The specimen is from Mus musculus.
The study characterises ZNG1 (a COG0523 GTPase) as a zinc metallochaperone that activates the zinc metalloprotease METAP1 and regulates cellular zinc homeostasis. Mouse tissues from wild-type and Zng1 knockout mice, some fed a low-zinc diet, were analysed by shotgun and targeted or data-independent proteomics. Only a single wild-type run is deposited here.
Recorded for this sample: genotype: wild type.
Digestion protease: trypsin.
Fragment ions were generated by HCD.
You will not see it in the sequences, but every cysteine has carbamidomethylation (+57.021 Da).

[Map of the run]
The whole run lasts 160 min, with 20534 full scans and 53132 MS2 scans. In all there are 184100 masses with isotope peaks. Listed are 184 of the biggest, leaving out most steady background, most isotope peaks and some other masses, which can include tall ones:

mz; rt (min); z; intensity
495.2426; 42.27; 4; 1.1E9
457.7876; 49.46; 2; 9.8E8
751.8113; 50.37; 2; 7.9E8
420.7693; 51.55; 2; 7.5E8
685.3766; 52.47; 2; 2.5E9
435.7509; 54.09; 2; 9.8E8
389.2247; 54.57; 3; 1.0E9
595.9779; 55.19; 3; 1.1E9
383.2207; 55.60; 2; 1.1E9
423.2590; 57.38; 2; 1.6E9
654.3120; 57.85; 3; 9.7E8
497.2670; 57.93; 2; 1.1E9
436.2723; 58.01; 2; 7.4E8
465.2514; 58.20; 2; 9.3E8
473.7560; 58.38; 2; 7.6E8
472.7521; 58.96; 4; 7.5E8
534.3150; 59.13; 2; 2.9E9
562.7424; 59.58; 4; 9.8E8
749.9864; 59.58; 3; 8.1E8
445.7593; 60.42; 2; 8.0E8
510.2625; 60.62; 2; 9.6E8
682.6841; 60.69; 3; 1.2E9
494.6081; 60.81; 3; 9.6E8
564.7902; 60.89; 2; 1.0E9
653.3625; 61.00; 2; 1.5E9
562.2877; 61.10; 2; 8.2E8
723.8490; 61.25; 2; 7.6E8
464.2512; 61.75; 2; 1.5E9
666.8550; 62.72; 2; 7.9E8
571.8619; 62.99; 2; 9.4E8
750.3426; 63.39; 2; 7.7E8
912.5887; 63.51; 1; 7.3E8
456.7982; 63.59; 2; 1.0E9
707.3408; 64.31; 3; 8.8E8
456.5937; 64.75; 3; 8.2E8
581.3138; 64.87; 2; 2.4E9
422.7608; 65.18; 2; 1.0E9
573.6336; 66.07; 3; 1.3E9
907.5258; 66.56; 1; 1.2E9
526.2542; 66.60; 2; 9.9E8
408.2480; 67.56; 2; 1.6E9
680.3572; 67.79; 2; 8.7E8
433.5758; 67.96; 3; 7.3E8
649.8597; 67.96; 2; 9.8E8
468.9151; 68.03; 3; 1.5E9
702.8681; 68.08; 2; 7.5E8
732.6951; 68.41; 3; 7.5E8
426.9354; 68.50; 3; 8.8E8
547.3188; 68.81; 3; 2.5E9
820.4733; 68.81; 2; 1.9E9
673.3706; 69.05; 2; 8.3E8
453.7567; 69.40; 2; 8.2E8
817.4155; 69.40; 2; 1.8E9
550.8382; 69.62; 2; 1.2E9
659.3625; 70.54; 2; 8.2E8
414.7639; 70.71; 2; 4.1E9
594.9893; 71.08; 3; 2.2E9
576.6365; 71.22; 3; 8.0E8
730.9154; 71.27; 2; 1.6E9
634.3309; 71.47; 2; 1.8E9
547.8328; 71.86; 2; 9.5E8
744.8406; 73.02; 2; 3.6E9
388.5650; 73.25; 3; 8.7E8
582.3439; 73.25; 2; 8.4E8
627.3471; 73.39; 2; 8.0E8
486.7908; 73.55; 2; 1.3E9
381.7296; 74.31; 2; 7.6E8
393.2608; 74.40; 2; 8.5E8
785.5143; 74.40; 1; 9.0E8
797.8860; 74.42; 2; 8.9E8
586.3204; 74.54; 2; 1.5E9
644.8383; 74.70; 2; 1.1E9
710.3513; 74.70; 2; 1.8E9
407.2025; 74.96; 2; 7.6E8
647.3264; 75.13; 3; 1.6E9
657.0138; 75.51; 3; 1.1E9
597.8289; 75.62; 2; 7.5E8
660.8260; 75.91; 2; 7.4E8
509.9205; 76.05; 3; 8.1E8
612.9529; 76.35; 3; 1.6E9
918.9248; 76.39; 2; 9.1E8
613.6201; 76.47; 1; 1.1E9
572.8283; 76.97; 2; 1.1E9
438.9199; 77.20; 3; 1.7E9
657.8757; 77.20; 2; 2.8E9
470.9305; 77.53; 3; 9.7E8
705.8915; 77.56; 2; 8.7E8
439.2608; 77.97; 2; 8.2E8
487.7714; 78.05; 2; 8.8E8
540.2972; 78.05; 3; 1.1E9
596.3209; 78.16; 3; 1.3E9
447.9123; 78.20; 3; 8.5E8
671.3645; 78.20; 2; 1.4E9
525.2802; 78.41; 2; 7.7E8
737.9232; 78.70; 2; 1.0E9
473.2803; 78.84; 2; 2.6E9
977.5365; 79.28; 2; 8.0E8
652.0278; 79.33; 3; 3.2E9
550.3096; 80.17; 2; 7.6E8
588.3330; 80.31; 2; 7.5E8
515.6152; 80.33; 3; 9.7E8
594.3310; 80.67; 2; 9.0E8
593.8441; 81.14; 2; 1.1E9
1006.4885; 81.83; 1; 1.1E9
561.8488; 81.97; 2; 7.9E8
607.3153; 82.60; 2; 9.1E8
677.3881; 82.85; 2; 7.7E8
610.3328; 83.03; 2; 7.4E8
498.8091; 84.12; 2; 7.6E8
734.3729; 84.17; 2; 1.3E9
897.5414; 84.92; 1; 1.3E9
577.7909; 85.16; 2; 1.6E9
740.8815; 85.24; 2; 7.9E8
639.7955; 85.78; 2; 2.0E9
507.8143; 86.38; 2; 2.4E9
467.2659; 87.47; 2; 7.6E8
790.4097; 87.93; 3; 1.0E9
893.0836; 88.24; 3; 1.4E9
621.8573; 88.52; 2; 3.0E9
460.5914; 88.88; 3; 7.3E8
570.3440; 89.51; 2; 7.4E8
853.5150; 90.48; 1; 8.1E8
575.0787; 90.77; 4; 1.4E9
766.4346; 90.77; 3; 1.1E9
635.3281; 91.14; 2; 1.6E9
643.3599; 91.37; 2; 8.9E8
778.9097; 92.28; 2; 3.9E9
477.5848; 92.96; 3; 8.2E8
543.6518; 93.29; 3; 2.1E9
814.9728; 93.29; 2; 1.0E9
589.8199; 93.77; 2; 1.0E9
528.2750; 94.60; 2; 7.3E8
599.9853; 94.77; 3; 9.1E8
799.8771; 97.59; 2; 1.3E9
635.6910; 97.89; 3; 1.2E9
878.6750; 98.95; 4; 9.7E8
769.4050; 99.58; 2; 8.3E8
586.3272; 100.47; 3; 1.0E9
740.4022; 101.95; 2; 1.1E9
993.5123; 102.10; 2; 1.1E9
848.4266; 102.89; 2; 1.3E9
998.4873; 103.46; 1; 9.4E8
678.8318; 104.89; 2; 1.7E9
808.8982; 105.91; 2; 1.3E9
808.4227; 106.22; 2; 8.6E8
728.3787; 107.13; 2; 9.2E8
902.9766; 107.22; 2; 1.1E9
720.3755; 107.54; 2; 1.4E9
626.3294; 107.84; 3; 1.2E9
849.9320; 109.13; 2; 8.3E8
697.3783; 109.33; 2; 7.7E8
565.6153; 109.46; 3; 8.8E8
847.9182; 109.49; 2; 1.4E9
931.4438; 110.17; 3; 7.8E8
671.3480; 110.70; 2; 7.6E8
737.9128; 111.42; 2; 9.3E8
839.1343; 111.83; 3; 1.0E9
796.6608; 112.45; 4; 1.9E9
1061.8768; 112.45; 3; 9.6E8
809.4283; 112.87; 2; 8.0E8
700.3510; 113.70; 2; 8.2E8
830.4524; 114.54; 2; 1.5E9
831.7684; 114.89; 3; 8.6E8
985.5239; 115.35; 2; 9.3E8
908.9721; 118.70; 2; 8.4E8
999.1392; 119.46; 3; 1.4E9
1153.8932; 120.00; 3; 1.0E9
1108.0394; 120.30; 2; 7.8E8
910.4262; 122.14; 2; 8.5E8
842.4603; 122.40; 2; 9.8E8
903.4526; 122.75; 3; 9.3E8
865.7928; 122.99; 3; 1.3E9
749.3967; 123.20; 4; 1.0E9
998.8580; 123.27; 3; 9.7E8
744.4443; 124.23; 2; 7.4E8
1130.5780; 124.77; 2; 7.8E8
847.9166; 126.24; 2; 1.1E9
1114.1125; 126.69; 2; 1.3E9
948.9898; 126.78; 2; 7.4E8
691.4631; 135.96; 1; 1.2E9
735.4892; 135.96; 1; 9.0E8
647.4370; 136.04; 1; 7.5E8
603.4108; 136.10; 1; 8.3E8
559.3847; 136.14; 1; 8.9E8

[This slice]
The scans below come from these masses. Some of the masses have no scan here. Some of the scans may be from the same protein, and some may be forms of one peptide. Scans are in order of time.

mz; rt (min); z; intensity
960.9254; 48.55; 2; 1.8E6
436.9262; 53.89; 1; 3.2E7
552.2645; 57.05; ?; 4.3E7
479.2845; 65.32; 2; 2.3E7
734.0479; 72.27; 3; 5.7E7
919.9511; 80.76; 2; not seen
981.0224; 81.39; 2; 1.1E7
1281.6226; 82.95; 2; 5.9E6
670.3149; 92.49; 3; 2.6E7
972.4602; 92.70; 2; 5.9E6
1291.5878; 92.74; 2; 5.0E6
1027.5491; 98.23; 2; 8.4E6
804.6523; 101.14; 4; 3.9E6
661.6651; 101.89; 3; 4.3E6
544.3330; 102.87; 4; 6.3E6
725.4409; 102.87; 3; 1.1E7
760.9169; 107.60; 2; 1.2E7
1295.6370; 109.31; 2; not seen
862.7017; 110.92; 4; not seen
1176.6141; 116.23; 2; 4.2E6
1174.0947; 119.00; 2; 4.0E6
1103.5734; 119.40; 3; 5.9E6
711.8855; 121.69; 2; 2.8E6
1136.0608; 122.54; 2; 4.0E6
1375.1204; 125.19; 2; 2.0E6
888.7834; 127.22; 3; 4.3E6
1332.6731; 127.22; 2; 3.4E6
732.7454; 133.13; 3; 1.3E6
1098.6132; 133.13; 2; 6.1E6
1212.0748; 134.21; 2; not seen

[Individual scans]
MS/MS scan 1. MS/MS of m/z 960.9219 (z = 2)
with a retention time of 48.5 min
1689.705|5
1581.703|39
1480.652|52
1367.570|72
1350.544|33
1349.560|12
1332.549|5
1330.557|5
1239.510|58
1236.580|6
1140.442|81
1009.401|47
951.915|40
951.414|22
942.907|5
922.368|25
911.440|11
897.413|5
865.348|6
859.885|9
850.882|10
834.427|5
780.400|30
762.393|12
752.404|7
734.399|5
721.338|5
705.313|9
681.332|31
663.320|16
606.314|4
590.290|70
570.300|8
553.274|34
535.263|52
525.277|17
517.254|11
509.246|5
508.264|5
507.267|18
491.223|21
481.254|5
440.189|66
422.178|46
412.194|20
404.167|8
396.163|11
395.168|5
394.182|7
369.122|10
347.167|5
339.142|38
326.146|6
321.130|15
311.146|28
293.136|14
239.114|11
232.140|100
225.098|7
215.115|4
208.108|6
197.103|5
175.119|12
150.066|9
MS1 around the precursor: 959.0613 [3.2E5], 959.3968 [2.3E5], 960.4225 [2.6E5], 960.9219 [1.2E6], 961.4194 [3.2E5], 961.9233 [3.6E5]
Ion assignments: 208.11 (b2-H2O); 369.12 (b3-NH3); 590.29 (y10++); 606.31 (y5); 721.34 (y6); 834.43 (y7); 951.92 (parent-H2O++); 1236.58 (y11)
Assignment: QPCPSDGDMVIDEDKSK, highly likely
Source protein: PC4 and SFRS1-interacting protein (Psip1, Q99JF8)

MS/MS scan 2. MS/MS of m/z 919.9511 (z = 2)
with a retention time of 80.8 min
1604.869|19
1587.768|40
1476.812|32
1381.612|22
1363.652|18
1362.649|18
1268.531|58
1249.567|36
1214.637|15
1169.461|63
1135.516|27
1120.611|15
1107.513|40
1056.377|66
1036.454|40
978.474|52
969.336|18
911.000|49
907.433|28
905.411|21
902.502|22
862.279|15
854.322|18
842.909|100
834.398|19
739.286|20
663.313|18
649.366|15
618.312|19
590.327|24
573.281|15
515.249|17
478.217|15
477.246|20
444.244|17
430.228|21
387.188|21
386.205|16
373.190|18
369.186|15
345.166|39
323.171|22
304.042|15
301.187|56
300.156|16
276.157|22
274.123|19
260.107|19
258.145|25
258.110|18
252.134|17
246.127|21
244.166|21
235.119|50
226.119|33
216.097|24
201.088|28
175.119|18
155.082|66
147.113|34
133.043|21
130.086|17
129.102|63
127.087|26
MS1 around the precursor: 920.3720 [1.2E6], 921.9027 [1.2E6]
Ion assignments: 127.09 (a2); 129.10 (y1-H2O); 130.09 (y1-NH3); 147.11 (y1); 155.08 (b2); 252.13 (b3); 258.15 (y2-H2O); 276.16 (y2); 323.17 (internal PPQ); 386.21 (y3-H2O); 387.19 (y3-NH3); 477.25 (b5); 515.25 (y4-NH3); 590.33 (b6); 649.37 (internal PPQLNV); 663.31 (y5); 834.40 (y14-NH3++); 842.91 (y14++); 905.41 (y7); 1036.45 (y8); 1135.52 (y9); 1249.57 (y10); 1362.65 (y11); 1363.65 (y11 isotope); 1587.77 (y13)
Assignment: PGPPQLNVMNQMQQEK, almost certain
Source protein: Integrator complex subunit 8 (Ints8, Q80V86)

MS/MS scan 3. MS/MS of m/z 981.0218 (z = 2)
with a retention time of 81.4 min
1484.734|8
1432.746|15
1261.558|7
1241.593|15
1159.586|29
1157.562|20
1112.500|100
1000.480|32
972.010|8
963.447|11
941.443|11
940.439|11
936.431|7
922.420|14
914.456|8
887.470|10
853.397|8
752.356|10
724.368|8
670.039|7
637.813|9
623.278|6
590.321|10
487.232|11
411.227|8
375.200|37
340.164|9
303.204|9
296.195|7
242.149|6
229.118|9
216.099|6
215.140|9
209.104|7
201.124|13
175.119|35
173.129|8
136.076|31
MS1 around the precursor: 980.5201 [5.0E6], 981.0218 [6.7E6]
Ion assignments: nothing assigned
Assignment: unidentified

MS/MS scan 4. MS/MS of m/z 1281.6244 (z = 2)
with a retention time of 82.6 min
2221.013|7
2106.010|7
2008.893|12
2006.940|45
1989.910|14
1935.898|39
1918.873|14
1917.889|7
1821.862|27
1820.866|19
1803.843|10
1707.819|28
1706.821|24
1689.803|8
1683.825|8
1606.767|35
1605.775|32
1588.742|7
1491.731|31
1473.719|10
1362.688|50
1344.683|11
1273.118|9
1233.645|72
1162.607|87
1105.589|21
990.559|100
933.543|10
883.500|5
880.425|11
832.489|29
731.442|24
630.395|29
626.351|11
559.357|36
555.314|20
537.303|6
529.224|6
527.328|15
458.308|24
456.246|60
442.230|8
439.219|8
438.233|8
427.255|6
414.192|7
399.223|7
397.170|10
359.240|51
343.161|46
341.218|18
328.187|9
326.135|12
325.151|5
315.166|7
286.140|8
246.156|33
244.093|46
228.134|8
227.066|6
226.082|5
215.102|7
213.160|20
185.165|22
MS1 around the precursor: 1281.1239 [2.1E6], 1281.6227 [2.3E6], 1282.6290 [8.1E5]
Ion assignments: nothing assigned
Assignment: no peptide assigned

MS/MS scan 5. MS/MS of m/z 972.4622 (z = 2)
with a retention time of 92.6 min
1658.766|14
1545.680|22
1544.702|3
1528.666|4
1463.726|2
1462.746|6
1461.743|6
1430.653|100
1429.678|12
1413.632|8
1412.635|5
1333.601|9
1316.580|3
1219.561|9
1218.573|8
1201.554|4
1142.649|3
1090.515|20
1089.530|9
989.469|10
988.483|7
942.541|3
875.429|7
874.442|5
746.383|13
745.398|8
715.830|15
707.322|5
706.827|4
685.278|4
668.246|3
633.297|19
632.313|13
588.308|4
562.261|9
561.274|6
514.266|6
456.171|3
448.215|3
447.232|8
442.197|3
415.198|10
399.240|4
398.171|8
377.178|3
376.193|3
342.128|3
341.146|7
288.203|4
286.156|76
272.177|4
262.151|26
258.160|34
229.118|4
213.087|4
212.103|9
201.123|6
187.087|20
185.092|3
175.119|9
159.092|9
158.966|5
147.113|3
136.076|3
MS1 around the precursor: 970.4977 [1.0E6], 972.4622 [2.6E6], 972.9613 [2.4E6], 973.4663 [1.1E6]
Ion assignments: 159.09 (W immonium); 175.12 (y1); 185.09 (internal DP-CO); 201.12 (internal LD-CO); 212.10 (internal PN); 213.09 (internal DP); 229.12 (internal LD); 258.16 (a2); 262.15 (y2); 286.16 (b2); 341.15 (internal PNE); 377.18 (y3); 399.24 (b3); 415.20 (internal WLD); 442.20 (internal PNET); 448.22 (y4); 456.17 (internal DPNE); 514.27 (b4); 562.26 (y5); 633.30 (y6); 685.28 (internal PNETNE); 706.83 (y13-H2O++); 707.32 (y13-NH3++); 715.83 (y13++); 746.38 (y7); 875.43 (y8); 989.47 (y9); 1090.52 (y10); 1201.55 (y11-H2O); 1219.56 (y11); 1316.58 (y12-NH3); 1333.60 (y12); 1412.64 (y13-H2O); 1413.63 (y13-NH3); 1430.65 (y13); 1528.67 (y14-NH3); 1545.68 (y14); 1658.77 (y15)
Assignment: VWLDPNETNEIANAN(deam)SR, about even; or VWLDPNETN(deam)EIANANSR, less likely; or VWLDPNETNEIAN(deam)ANSR, less likely
These differ only in where the modification sits.
Source protein: Large ribosomal subunit protein eL19 (Rpl19, P84099)

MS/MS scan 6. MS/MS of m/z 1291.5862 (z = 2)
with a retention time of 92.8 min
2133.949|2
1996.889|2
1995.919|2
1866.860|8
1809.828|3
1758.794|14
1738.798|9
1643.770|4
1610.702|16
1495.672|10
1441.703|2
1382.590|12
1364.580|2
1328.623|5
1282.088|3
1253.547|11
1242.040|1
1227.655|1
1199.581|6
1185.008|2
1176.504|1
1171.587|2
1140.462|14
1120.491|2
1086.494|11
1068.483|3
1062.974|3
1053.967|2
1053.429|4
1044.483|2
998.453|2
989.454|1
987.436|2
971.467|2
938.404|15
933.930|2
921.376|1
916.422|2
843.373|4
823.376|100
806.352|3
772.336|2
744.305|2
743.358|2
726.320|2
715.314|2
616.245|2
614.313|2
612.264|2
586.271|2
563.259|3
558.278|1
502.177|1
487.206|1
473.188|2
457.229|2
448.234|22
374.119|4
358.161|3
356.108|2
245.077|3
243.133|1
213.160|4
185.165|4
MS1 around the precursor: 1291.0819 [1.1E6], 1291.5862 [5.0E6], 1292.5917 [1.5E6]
Ion assignments: 185.17 (a2); 213.16 (b2); 243.13 (internal LE); 245.08 (internal ED); 356.11 (internal EDE-H2O); 358.16 (internal LED); 374.12 (internal EDE); 448.23 (y3); 457.23 (b4); 487.21 (internal LEDE); 558.28 (a5); 563.26 (y4); 586.27 (b5); 715.31 (b6); 726.32 (y5); 772.34 (b7); 806.35 (y6-NH3); 823.38 (y6); 843.37 (b8); 921.38 (y7-NH3); 933.93 (y16++); 938.40 (y7); 971.47 (b9); 989.45 (y17-H2O++); 998.45 (y17++); 1053.43 (y8); 1053.97 (y18-H2O++); 1062.97 (y18++); 1068.48 (b10-H2O); 1086.49 (b10); 1120.49 (y19++); 1140.46 (y9); 1171.59 (a11); 1176.50 (y20-NH3++); 1185.01 (y20++); 1199.58 (b11); 1253.55 (y10); 1282.09 (parent-H2O++); 1328.62 (b12); 1364.58 (y11-H2O); 1382.59 (y11); 1441.70 (b13); 1495.67 (y12); 1610.70 (y13); 1643.77 (b15); 1738.80 (y14); 1758.79 (b16); 1809.83 (y15); 1866.86 (y16); 2133.95 (b19)
Assignment: VLEDEEGAKDIELSDDPYDCIR via the M+1 peak, almost certain
Source protein: Exosome complex exonuclease RRP42 (Exosc7, Q9D0M0)

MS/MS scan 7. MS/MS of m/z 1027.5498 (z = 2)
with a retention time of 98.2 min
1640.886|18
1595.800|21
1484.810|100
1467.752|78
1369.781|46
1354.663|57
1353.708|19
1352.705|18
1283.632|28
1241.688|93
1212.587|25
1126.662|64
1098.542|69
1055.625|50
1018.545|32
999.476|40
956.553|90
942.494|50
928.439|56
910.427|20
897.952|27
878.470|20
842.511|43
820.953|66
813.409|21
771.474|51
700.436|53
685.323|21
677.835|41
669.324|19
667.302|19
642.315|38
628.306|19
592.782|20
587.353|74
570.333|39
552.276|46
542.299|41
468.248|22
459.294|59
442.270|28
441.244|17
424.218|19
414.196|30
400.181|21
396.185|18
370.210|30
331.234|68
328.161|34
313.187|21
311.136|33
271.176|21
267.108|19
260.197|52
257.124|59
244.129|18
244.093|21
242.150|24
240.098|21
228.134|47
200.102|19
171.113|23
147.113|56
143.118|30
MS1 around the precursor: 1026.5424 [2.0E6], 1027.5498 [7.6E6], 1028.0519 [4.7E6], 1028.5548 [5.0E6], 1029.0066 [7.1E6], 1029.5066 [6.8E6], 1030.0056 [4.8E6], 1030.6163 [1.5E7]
Ion assignments: 143.12 (a2); 147.11 (y1); 171.11 (b2); 200.10 (internal QA); 228.13 (b3); 242.15 (internal IQ); 244.09 (internal GAD); 244.13 (internal DK); 257.12 (internal QQ); 260.20 (y2); 313.19 (internal AIQ); 328.16 (internal QQA); 331.23 (y3); 370.21 (internal IQQ); 396.19 (b5-H2O); 400.18 (internal DAVN); 414.20 (b5); 441.24 (internal AIQQ); 442.27 (y4-NH3); 459.29 (y4); 552.28 (b7-H2O); 587.35 (y5); 642.32 (b14++); 667.30 (b8-H2O); 669.32 (b15-NH3++); 677.84 (b15++); 700.44 (y6); 771.47 (y7); 813.41 (b9); 820.95 (y16++); 842.51 (y8); 878.47 (y17++); 897.95 (b19++); 910.43 (b10-H2O); 928.44 (b10); 942.49 (y19++); 956.55 (y9); 999.48 (b11); 1018.55 (parent-H2O++); 1055.63 (y10); 1098.54 (b12); 1126.66 (y11); 1212.59 (b13); 1241.69 (y12); 1283.63 (b14); 1354.66 (b15); 1369.78 (y13); 1467.75 (b16); 1484.81 (y14); 1595.80 (b17); 1640.89 (y16)
Assignment: GLGADGVDKDAVNAAIQQAIK, almost certain
Source protein: Cytoplasmic 60S subunit biogenesis factor ZNF622 (Znf622, Q91VY9)

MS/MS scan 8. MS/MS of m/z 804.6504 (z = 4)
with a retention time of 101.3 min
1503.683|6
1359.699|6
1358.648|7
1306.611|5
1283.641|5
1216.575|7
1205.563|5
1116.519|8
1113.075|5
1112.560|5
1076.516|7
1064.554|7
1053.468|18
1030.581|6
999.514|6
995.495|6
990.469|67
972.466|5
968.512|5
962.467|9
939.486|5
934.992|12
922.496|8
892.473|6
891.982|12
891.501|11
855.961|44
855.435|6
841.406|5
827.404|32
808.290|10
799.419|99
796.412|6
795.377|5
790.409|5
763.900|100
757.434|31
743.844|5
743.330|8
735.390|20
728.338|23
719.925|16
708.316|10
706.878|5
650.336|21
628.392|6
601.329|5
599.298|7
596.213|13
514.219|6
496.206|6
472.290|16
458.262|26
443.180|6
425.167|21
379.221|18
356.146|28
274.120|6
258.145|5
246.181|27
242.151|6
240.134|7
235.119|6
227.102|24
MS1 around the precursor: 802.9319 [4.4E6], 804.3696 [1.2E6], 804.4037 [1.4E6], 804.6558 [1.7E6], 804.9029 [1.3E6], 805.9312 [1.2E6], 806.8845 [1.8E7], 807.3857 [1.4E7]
Ion assignments: 227.10 (internal PE); 242.15 (internal IAG); 356.15 (internal PEE); 379.22 (y6++); 443.18 (internal PEES); 472.29 (y4); 514.22 (internal PEESA); 599.30 (b5); 628.39 (y5); 650.34 (y11++); 706.88 (y12++); 708.32 (b12-NH3++); 728.34 (b6); 735.39 (y13++); 743.33 (b13-H2O++); 757.43 (y6); 763.90 (y14++); 790.41 (y15-H2O++); 796.41 (y22+++); 799.42 (y15++); 827.40 (b7); 855.44 (y7-NH3); 855.96 (y16++); 934.99 (y18++); 968.51 (y8-NH3); 972.47 (b8-H2O); 990.47 (b8); 999.51 (y19++); 1112.56 (y21++); 1216.58 (b10); 1503.68 (b13)
Assignment: VSFQHEVYPEESAIAGGLGQELDERPLSR via the M+2 peak, almost certain
Source protein: Autophagy-related protein 2 homolog A (Atg2a, Q6P4T0)

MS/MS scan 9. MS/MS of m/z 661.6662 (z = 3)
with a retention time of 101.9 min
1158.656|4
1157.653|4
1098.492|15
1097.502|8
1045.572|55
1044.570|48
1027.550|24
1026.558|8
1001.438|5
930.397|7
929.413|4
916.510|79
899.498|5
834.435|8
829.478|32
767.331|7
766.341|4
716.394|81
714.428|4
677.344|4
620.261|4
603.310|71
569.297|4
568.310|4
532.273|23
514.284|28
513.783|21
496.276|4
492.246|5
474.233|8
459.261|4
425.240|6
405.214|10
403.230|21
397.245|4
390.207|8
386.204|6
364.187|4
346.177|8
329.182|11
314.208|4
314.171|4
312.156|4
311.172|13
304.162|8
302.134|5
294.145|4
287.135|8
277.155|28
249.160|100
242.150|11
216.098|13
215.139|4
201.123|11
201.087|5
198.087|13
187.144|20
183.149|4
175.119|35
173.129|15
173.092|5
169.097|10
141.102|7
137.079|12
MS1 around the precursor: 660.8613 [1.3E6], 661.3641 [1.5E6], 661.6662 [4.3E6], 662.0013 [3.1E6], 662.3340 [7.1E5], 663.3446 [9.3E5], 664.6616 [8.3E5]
Ion assignments: nothing assigned
Assignment: not identified

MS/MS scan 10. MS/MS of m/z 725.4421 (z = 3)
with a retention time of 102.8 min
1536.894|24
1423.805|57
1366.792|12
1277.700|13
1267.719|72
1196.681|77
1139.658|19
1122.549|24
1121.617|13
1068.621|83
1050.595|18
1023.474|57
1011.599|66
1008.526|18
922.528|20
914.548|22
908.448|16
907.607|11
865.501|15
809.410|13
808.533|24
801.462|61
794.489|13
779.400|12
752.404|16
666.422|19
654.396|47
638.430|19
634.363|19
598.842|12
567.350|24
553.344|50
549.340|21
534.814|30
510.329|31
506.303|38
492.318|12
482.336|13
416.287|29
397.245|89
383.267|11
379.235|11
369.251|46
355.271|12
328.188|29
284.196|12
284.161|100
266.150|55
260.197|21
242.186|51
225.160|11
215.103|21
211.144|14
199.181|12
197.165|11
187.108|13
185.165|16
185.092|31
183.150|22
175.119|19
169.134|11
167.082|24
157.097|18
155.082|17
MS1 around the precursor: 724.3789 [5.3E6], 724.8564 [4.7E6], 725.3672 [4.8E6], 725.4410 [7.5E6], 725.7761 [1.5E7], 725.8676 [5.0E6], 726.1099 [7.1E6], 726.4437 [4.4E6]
Ion assignments: 155.08 (internal GP); 157.10 (internal GV); 167.08 (internal PS-H2O); 183.15 (internal PL-CO); 185.09 (internal PS); 187.11 (internal SV); 211.14 (internal PL); 225.16 (b2-NH3); 242.19 (b2); 260.20 (y2); 266.15 (internal PSV-H2O); 284.16 (internal PSV); 284.20 (internal IIG); 383.27 (internal VIIG); 397.25 (internal PSVI); 416.29 (y4); 506.30 (y9++); 510.33 (internal PSVII); 534.81 (y10++); 553.34 (y5); 567.35 (internal PSVIIG); 598.84 (y12++); 634.36 (y13++); 638.43 (b6); 654.40 (y6); 801.46 (y7); 808.53 (b8); 907.61 (b9); 914.55 (y8); 1011.60 (y9); 1068.62 (y10); 1139.66 (y11); 1196.68 (y12); 1267.72 (y13); 1366.79 (y14); 1423.81 (y15); 1536.89 (y16)
Assignment: LKPSVIIGVAGAGPLFTHGVIK, almost certain
Source protein: NAD-dependent malic enzyme, mitochondrial (Me2, Q99KE1)

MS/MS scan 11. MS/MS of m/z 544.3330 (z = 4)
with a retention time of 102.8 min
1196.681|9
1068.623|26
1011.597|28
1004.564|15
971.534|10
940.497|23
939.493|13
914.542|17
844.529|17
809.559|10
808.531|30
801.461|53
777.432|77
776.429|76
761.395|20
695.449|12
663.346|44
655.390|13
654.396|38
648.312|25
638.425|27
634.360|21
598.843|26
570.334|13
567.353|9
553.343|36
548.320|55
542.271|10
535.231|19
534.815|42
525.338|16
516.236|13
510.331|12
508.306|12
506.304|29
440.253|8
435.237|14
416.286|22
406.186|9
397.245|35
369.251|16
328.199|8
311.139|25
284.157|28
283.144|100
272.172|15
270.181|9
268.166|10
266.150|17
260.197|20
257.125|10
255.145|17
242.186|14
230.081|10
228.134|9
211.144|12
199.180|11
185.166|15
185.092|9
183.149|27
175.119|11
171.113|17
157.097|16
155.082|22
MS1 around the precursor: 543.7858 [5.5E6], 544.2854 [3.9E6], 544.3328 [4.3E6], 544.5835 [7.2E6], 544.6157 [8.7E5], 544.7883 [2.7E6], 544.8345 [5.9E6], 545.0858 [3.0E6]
Same neutral mass as scan 10, at another charge and at about the same time. Shared peaks include that scan's y8, y9, y9++, y10, y10++, y12, y12++ and y13++.
Ion assignments: 228.13 (internal GVA); 242.19 (b2); 257.13 (internal AGAG); 260.20 (y2); 268.17 (internal GPL); 270.18 (internal IGV); 397.25 (internal PSVI); 416.29 (y4); 506.30 (y9++); 510.33 (internal PSVII); 525.34 (b5); 534.82 (y10++); 553.34 (y5); 567.35 (internal PSVIIG); 570.33 (y11++); 598.84 (y12++); 634.36 (y13++); 638.43 (b6); 654.40 (y6); 801.46 (y7); 808.53 (b8); 914.54 (y8); 1011.60 (y9); 1068.62 (y10); 1196.68 (y12)
Assignment: LKPSVIIGVAGAGPLFTHGVIK, almost certain
Source protein: NAD-dependent malic enzyme, mitochondrial (Me2, Q99KE1)
Likely interfering peptide: FYLDLYPR, 2+, precursor 543.79. Ions: 175.12 (y1); 272.17 (y2); 311.14 (b2); 435.24 (y3); 548.32 (y4); 663.35 (y5); 776.43 (y6); 939.49 (y7)

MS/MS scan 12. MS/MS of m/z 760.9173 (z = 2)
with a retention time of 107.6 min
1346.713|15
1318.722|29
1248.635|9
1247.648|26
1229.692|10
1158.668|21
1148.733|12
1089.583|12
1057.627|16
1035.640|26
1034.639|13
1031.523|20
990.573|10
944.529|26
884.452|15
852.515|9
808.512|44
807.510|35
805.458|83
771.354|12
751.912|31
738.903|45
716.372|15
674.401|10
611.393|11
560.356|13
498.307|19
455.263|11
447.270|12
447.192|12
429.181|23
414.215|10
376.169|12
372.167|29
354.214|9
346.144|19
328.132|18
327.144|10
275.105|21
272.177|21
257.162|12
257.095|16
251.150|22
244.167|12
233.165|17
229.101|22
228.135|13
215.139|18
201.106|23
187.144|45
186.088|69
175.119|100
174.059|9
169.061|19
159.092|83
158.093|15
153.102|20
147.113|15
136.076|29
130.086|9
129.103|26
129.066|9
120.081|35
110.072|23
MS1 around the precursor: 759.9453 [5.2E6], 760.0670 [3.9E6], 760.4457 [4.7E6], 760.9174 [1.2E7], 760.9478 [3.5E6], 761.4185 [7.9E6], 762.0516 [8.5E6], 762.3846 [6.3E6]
Ion assignments: 136.08 (Y immonium); 158.09 (y1-NH3); 174.06 (b1); 175.12 (y1); 257.10 (b2-H2O); 257.16 (y2-NH3); 275.11 (b2); 328.13 (b3-H2O); 346.14 (b3); 429.18 (b4-H2O); 447.19 (b4); 716.37 (b6); 751.91 (parent-H2O++); 805.46 (y7); 944.53 (y8-NH3); 1057.63 (y9-NH3); 1089.58 (b9); 1158.67 (y10-NH3); 1229.69 (y11-NH3); 1247.65 (b11); 1318.72 (a12); 1346.71 (b12)
Assignment: (ac)-MTATLRPYLSAVR, almost certain
Source protein: Actin-related protein 2/3 complex subunit 4 (Arpc4, P59999)
Likely interfering peptide: GQWINLPVLHLTK, 2+, precursor 759.94. Ions: 147.11 (y1); 186.09 (b2); 372.17 (b3); 498.31 (y4); 611.39 (y5); 807.51 (y7); 1034.64 (y9)

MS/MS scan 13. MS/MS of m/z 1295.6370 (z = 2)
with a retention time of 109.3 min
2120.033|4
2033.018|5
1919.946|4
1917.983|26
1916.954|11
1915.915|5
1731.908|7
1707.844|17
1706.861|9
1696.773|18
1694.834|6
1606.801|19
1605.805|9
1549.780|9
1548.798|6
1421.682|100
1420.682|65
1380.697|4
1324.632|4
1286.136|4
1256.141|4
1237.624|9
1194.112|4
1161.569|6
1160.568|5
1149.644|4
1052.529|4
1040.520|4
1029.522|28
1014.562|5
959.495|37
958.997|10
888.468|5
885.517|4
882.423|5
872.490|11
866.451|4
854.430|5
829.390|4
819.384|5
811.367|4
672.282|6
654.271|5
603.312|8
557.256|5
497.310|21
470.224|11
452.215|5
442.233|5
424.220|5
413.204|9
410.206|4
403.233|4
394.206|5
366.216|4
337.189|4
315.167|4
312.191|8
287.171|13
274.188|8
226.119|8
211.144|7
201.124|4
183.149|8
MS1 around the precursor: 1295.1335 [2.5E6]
Ion assignments: 274.19 (y2); 287.17 (internal TGK); 312.19 (internal PIT); 403.23 (y3); 413.20 (internal PLSD); 442.23 (a5); 452.22 (b5-H2O); 470.22 (b5); 497.31 (internal PITGK); 557.26 (b6); 603.31 (y5); 654.27 (b7-H2O); 672.28 (b7); 819.38 (y7); 854.43 (a9); 882.42 (b9); 959.00 (y17++); 959.50 (y17++ isotope); 1029.52 (y9); 1160.57 (y10); 1161.57 (y10 isotope); 1286.14 (parent-NH3++); 1420.68 (y12); 1421.68 (y12 isotope); 1548.80 (y13); 1605.81 (y14); 1606.80 (y14 isotope); 1706.86 (y15); 1916.95 (y17)
Assignment: DSGPLSDPITGKPYMPLSEAEEVR via the M+2 peak, almost certain
Source protein: ATP-dependent RNA helicase DHX30 (Dhx30, Q99PU8)

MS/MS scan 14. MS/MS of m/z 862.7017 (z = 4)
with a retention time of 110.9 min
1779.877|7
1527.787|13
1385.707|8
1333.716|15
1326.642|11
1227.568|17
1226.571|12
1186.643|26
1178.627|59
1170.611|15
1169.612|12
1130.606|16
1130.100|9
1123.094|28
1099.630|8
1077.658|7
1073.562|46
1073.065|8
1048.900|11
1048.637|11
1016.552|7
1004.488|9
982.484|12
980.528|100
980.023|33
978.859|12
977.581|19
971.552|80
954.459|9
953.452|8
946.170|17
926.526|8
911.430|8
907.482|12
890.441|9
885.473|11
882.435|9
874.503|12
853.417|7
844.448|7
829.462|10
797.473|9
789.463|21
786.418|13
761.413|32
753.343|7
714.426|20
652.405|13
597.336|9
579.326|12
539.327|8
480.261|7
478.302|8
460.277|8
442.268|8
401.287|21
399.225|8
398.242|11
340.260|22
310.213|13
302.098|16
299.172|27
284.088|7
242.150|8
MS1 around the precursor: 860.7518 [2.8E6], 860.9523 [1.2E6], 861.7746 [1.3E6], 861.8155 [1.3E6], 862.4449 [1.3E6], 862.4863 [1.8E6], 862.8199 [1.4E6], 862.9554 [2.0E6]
Ion assignments: 284.09 (b3-H2O); 302.10 (b3); 310.21 (internal PIV); 401.29 (y3); 442.27 (internal IVTQ); 478.30 (internal PGPII); 652.41 (internal PIVTQL); 761.41 (y7); 874.50 (y8); 890.44 (y16++); 971.55 (y9); 978.86 (y27+++); 1016.55 (y28+++); 1048.90 (y29+++); 1130.10 (y21++); 1130.61 (y21++ isotope); 1178.63 (y22++); 1186.64 (y11); 1333.72 (y12); 1527.79 (y14); 1779.88 (y16)
Assignment: DGEPIVTQLHPGPIIVHDGHFSQPLGSTDLLR via the M+2 peak, about even; or DGEPIVTQ(deam)LHPGPIIVHDGHFSQPLGSTDLLR via the M+1 peak, about even
Either deamidation, or the instrument picked a heavier isotope.
Source protein: Autophagy-related protein 2 homolog A (Atg2a, Q6P4T0)

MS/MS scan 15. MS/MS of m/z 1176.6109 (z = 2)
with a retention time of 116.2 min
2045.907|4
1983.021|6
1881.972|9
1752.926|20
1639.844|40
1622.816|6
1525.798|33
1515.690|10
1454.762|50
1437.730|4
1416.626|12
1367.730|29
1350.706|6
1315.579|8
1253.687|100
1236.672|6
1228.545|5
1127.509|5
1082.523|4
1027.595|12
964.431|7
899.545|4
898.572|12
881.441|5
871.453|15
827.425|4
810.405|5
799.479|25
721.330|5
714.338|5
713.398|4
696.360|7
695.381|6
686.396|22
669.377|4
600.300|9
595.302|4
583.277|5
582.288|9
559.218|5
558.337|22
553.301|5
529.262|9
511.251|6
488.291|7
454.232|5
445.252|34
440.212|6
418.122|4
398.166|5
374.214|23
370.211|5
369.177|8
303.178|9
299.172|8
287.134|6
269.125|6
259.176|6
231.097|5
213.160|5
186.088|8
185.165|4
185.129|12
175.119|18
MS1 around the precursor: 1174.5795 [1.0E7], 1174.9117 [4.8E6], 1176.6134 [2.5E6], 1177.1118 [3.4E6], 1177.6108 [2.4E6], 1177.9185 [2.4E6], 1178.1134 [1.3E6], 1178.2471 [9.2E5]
Ion assignments: 175.12 (y1); 185.13 (b2); 185.17 (internal VL-CO); 186.09 (internal GQ); 213.16 (internal VL); 231.10 (internal TE); 269.13 (internal GQT-H2O); 287.13 (internal GQT); 299.17 (internal IGQ); 303.18 (y2); 370.21 (b4); 374.21 (y3); 445.25 (y4); 454.23 (b5-NH3); 558.34 (y5); 582.29 (b6-H2O); 583.28 (b6-NH3); 600.30 (b6); 686.40 (y6); 696.36 (b7-NH3); 799.48 (y7); 810.41 (b8-NH3); 827.43 (b8); 881.44 (b9-NH3); 1027.60 (y9); 1082.52 (b11-NH3); 1253.69 (y11); 1350.71 (y12-NH3); 1367.73 (y12); 1437.73 (y13-NH3); 1454.76 (y13); 1525.80 (y14); 1622.82 (y15-NH3); 1639.84 (y15); 1752.93 (y16); 1881.97 (y17); 1983.02 (y18)
Assignment: AIGQTELNASNPEEVLQLAAQR, almost certain
Source protein: Integrator complex subunit 8 (Ints8, Q80V86)

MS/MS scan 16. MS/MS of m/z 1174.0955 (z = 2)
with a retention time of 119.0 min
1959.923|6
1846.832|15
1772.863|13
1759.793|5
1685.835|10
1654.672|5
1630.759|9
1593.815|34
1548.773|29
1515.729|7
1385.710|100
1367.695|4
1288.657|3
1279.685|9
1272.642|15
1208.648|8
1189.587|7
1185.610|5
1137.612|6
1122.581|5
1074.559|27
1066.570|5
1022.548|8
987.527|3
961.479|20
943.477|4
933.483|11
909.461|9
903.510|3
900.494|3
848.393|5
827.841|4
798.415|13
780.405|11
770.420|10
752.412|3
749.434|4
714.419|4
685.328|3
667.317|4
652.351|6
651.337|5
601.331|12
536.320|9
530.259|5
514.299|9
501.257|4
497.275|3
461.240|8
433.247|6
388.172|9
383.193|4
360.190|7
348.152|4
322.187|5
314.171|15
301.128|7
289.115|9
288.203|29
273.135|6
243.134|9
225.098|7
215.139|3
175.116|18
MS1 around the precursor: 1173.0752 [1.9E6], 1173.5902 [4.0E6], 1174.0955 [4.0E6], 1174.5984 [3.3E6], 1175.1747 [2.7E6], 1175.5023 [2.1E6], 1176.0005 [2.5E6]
Ion assignments: 175.12 (y1); 215.14 (a2); 225.10 (internal SH); 243.13 (b2); 273.14 (internal HY-CO); 288.20 (y2); 301.13 (internal HY); 314.17 (b3); 360.19 (internal YPV); 433.25 (a4); 461.24 (b4); 497.28 (y4-NH3); 514.30 (y4); 601.33 (y5); 714.42 (y6); 770.42 (a7); 780.41 (b7-H2O); 798.42 (b7); 900.49 (y7); 933.48 (a8); 943.48 (y16++); 961.48 (b8); 987.53 (y8); 1074.56 (y9); 1189.59 (y10); 1288.66 (y11); 1367.70 (y12-H2O); 1385.71 (y12); 1548.77 (y13); 1685.84 (y14); 1772.86 (y15)
Assignment: IEAFLSHYPVDSSWISPELR via the M+1 peak, almost certain
Source protein: ATP-dependent RNA helicase DHX30 (Dhx30, Q99PU8)

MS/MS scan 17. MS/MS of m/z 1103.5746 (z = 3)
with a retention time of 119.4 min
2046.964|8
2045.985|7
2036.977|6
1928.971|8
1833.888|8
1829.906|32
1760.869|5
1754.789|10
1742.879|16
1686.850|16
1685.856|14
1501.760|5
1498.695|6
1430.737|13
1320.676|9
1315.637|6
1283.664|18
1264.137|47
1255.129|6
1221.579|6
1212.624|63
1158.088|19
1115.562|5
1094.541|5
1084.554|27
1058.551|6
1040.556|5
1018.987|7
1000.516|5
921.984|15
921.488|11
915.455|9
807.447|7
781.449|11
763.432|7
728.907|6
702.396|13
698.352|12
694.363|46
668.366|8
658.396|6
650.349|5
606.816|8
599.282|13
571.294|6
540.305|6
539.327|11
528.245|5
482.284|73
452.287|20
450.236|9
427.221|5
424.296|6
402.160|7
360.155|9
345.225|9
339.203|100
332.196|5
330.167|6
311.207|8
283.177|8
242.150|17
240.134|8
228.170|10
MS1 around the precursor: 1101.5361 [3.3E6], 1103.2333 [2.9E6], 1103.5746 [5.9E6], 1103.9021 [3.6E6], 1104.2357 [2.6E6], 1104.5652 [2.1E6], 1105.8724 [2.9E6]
Ion assignments: nothing assigned
Assignment: not identified

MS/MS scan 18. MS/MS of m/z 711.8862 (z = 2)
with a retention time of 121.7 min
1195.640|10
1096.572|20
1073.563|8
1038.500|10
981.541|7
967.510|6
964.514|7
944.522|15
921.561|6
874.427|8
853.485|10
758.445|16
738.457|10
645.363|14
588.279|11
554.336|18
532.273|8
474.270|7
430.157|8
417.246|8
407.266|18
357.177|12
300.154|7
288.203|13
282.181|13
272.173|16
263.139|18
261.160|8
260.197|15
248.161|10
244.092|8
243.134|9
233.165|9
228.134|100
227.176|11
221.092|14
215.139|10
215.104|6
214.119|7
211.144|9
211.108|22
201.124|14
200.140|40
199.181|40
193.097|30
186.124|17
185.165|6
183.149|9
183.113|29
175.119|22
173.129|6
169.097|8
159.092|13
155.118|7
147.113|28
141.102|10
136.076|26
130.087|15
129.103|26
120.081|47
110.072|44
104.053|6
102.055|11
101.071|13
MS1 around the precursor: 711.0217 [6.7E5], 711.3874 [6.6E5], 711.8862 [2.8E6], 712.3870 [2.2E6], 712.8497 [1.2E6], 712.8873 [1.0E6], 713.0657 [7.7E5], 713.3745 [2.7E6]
Ion assignments: 101.07 (Q immonium); 120.08 (F immonium); 129.10 (y1-H2O); 130.09 (y1-NH3); 147.11 (y1); 200.14 (a2); 211.11 (b2-NH3); 228.13 (b2); 260.20 (y2); 300.15 (internal DAL); 407.27 (y3); 430.16 (internal DQDA); 554.34 (y4); 738.46 (y6); 853.49 (y7); 964.51 (y8-NH3); 981.54 (y8); 1096.57 (y9); 1195.64 (y10)
Assignment: LNVDQDALFFLK, almost certain
Source protein: Autophagy-related protein 2 homolog A (Atg2a, Q6P4T0)

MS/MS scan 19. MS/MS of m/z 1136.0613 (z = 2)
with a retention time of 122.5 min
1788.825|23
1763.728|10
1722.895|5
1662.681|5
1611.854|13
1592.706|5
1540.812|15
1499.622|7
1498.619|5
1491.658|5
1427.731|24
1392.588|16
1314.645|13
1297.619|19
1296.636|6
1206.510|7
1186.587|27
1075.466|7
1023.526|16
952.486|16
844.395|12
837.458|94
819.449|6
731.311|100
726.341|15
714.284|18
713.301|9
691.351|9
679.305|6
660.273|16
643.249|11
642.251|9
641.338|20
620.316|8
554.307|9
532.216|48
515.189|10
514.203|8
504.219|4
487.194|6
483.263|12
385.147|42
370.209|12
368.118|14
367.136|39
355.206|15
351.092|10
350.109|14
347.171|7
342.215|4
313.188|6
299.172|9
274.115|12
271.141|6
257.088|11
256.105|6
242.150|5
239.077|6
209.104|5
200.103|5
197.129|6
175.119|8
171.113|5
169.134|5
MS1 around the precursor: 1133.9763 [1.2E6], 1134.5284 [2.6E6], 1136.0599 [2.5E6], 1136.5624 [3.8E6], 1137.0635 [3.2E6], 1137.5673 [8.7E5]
Ion assignments: 171.11 (b2); 175.12 (y1); 726.34 (y6); 1075.47 (y9); 1206.51 (y10); 1392.59 (y11); 1491.66 (y12); 1592.71 (y13); 1788.83 (y15)
Assignment: VAIAGAPVTVWMAYDTGYTER, highly likely
Source protein: Dipeptidyl peptidase 9 (Dpp9, Q8BVG4)

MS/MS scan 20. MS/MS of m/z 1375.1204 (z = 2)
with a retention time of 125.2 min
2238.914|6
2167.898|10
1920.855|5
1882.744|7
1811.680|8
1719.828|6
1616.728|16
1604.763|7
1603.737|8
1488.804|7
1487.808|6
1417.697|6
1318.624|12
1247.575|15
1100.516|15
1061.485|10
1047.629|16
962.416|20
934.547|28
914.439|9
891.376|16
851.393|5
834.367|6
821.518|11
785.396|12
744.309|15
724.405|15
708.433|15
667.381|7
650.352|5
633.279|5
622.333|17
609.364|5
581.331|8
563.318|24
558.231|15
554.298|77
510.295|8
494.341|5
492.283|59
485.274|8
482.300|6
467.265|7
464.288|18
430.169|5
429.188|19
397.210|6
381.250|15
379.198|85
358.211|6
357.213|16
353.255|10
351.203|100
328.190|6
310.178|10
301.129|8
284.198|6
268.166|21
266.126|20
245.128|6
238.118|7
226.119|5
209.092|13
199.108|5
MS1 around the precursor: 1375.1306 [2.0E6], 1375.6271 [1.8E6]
Ion assignments: 199.11 (a2); 209.09 (b2-H2O); 226.12 (internal PAG); 268.17 (internal PGL); 284.20 (internal GLL); 357.21 (y4); 379.20 (b4-H2O); 381.25 (internal PGLL); 397.21 (b4); 429.19 (internal YHQ); 482.30 (a5); 485.27 (y5); 492.28 (b5-H2O); 510.30 (b5); 558.23 (internal EYHQ); 563.32 (b6-H2O); 581.33 (b6); 622.33 (y6); 650.35 (b7-H2O); 785.40 (y7); 851.39 (y15-NH3++); 914.44 (y8); 1100.52 (y9); 1247.58 (y10); 1318.62 (y11); 1417.70 (y12); 1603.74 (y14); 1920.86 (y17); 2167.90 (y19); 2238.91 (y20)
Assignment: EPGLLASCSDDGEVAFWEYHQPAGL via the M+1 peak, almost certain
Source protein: Probable cytosolic iron-sulfur protein assembly protein CIAO1 (Ciao1, Q99KN2)

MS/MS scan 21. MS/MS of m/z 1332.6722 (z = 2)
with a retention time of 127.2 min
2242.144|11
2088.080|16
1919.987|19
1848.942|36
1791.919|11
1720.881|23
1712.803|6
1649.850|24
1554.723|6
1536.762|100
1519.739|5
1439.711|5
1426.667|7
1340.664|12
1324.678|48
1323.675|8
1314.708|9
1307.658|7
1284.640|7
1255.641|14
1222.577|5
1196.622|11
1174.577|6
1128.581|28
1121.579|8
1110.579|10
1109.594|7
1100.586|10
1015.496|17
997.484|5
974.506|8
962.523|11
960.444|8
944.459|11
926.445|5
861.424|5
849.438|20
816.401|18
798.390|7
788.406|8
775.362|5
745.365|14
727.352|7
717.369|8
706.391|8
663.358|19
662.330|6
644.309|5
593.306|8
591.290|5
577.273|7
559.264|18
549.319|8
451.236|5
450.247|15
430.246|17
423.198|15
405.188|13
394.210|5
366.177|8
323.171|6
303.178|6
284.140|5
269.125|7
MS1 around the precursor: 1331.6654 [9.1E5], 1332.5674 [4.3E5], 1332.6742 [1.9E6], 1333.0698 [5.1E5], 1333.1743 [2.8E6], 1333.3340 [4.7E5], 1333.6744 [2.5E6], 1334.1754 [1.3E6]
Ion assignments: 269.13 (internal GPGG); 303.18 (y2); 323.17 (internal PGPA); 366.18 (b5); 394.21 (internal PGPAA); 405.19 (b6-H2O); 423.20 (b6); 450.25 (y3); 549.32 (y4); 559.26 (b8-H2O); 577.27 (b8); 663.36 (y5); 717.37 (a10); 727.35 (b10-H2O); 745.37 (b10); 788.41 (a11); 798.39 (b11-H2O); 816.40 (b11); 849.44 (y6); 926.45 (b13-H2O); 944.46 (b13); 962.52 (y7); 997.48 (b14-H2O); 1015.50 (b14); 1100.59 (a15); 1109.59 (y8); 1110.58 (b15-H2O); 1121.58 (y21++); 1128.58 (b15); 1196.62 (y9); 1255.64 (y25++); 1307.66 (y10-NH3); 1323.68 (parent-H2O++); 1324.68 (y10); 1340.66 (b17); 1439.71 (y11); 1519.74 (y12-NH3); 1536.76 (y12); 1649.85 (y13); 1720.88 (y14); 1791.92 (y15); 1848.94 (y16); 1919.99 (y17); 2088.08 (y19); 2242.14 (y21)
Assignment: PGPGGGPGPAAGAALPDQSFLWNVFQR, almost certain
Source protein: Programmed cell death protein 6 (Pdcd6, P12815)

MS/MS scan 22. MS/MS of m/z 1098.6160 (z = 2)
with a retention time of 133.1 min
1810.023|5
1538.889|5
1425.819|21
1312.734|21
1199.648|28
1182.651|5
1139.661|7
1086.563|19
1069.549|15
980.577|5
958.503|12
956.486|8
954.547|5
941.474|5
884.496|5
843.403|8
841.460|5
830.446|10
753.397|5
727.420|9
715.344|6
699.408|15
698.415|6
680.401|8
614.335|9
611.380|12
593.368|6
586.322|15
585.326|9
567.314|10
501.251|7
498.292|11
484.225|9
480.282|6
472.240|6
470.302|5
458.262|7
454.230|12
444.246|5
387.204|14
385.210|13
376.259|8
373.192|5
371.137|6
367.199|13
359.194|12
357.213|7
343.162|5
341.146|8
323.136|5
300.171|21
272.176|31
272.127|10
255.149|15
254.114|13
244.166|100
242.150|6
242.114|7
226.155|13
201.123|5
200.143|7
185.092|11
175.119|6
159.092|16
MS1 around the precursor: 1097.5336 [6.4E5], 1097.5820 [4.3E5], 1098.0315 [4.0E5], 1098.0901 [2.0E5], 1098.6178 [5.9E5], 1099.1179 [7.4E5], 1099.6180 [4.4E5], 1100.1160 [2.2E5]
Ion assignments: 159.09 (W immonium); 185.09 (internal SP); 201.12 (internal LS); 226.16 (y2-H2O); 242.15 (internal LQ); 244.17 (y2); 254.11 (internal SPS-H2O); 272.13 (internal SPS); 272.18 (a2); 300.17 (b2); 343.16 (internal QVD); 359.19 (y3); 373.19 (internal QML); 385.21 (internal LSPS); 387.20 (b3); 458.26 (y4); 498.29 (internal PSSIL); 501.25 (internal LQQM); 586.32 (y5); 611.38 (internal PSSILL); 699.41 (y6); 753.40 (b7-H2O); 830.45 (y7); 884.50 (b8); 941.47 (y8-NH3); 958.50 (y8); 1086.56 (y9); 1199.65 (y10); 1312.73 (y11); 1425.82 (y12); 1538.89 (y13); 1810.02 (y16)
Assignment: WLSPSSILLLQQMLQVDPK, highly likely
Source protein: Maternal embryonic leucine zipper kinase (Melk, Q61846)

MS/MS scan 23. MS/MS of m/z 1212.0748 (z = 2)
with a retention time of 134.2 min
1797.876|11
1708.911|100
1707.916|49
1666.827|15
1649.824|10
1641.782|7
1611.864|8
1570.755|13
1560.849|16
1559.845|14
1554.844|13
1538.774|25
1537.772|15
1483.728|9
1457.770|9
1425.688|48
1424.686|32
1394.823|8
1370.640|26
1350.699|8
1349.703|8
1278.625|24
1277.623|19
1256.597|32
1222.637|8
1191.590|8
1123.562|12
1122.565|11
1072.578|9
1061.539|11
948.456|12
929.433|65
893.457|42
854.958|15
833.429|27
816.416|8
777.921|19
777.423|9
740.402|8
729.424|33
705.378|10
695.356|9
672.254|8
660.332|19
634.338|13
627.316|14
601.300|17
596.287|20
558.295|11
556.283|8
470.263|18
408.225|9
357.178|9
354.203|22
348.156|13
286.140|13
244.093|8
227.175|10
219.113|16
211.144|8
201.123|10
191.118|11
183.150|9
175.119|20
Ion assignments: 175.12 (y1); 660.33 (y6); 929.43 (y9); 948.46 (y19-NH3++); 1256.60 (y12); 1370.64 (y13); 1483.73 (y14); 1570.76 (y15); 1641.78 (y16)
Assignment: DFFTSLAASINPMVPGDTSEAPR, highly likely
Source protein: Autophagy-related protein 2 homolog A (Atg2a, Q6P4T0)

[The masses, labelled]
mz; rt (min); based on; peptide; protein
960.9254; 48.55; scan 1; QPCPSDGDMVIDEDKSK; Psip1
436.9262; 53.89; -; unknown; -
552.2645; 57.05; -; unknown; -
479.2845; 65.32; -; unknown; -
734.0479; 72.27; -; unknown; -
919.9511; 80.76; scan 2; PGPPQLNVMNQMQQEK; Ints8
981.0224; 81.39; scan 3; unknown; -
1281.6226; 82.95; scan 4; unknown; -
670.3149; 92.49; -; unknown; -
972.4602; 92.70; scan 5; VWLDPNETNEIANAN(deam)SR (site uncertain); Rpl19
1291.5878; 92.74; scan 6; VLEDEEGAKDIELSDDPYDCIR via the M+1 peak; Exosc7
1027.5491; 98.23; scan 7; GLGADGVDKDAVNAAIQQAIK; Znf622
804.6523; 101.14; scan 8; VSFQHEVYPEESAIAGGLGQELDERPLSR via the M+2 peak; Atg2a
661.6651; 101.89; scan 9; unknown; -
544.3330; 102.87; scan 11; LKPSVIIGVAGAGPLFTHGVIK; Me2
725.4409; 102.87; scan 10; LKPSVIIGVAGAGPLFTHGVIK; Me2
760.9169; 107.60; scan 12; (ac)-MTATLRPYLSAVR; Arpc4
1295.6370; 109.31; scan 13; DSGPLSDPITGKPYMPLSEAEEVR via the M+2 peak; Dhx30
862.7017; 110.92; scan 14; DGEPIVTQLHPGPIIVHDGHFSQPLGSTDLLR via the M+2 peak (uncertain); Atg2a
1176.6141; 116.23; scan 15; AIGQTELNASNPEEVLQLAAQR; Ints8
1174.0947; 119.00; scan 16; IEAFLSHYPVDSSWISPELR via the M+1 peak; Dhx30
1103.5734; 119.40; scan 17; unknown; -
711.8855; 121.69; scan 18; LNVDQDALFFLK; Atg2a
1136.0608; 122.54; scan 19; VAIAGAPVTVWMAYDTGYTER; Dpp9
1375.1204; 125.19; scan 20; EPGLLASCSDDGEVAFWEYHQPAGL via the M+1 peak; Ciao1
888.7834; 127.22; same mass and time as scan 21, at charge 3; PGPGGGPGPAAGAALPDQSFLWNVFQR; Pdcd6
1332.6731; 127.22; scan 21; PGPGGGPGPAAGAALPDQSFLWNVFQR; Pdcd6
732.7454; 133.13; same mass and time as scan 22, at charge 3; WLSPSSILLLQQMLQVDPK; Melk
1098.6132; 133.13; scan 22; WLSPSSILLLQQMLQVDPK; Melk
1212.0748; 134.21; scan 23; DFFTSLAASINPMVPGDTSEAPR; Atg2a

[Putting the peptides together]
- Scans 2 and 15: 2 peptides of Integrator complex subunit 8 (Ints8, Q80V86). These scans cover residues 166-181 and 960-981 of its 995 residues.
- Scans 8, 14, 18 and 23: 4 peptides of Autophagy-related protein 2 homolog A (Atg2a, Q6P4T0). These scans cover residues 1355-1386, 1468-1496 and 1565-1599 of its 1914 residues.
- Scans 13 and 16: 2 peptides of ATP-dependent RNA helicase DHX30 (Dhx30, Q99PU8). These scans cover residues 381-400 and 412-435 of its 1217 residues.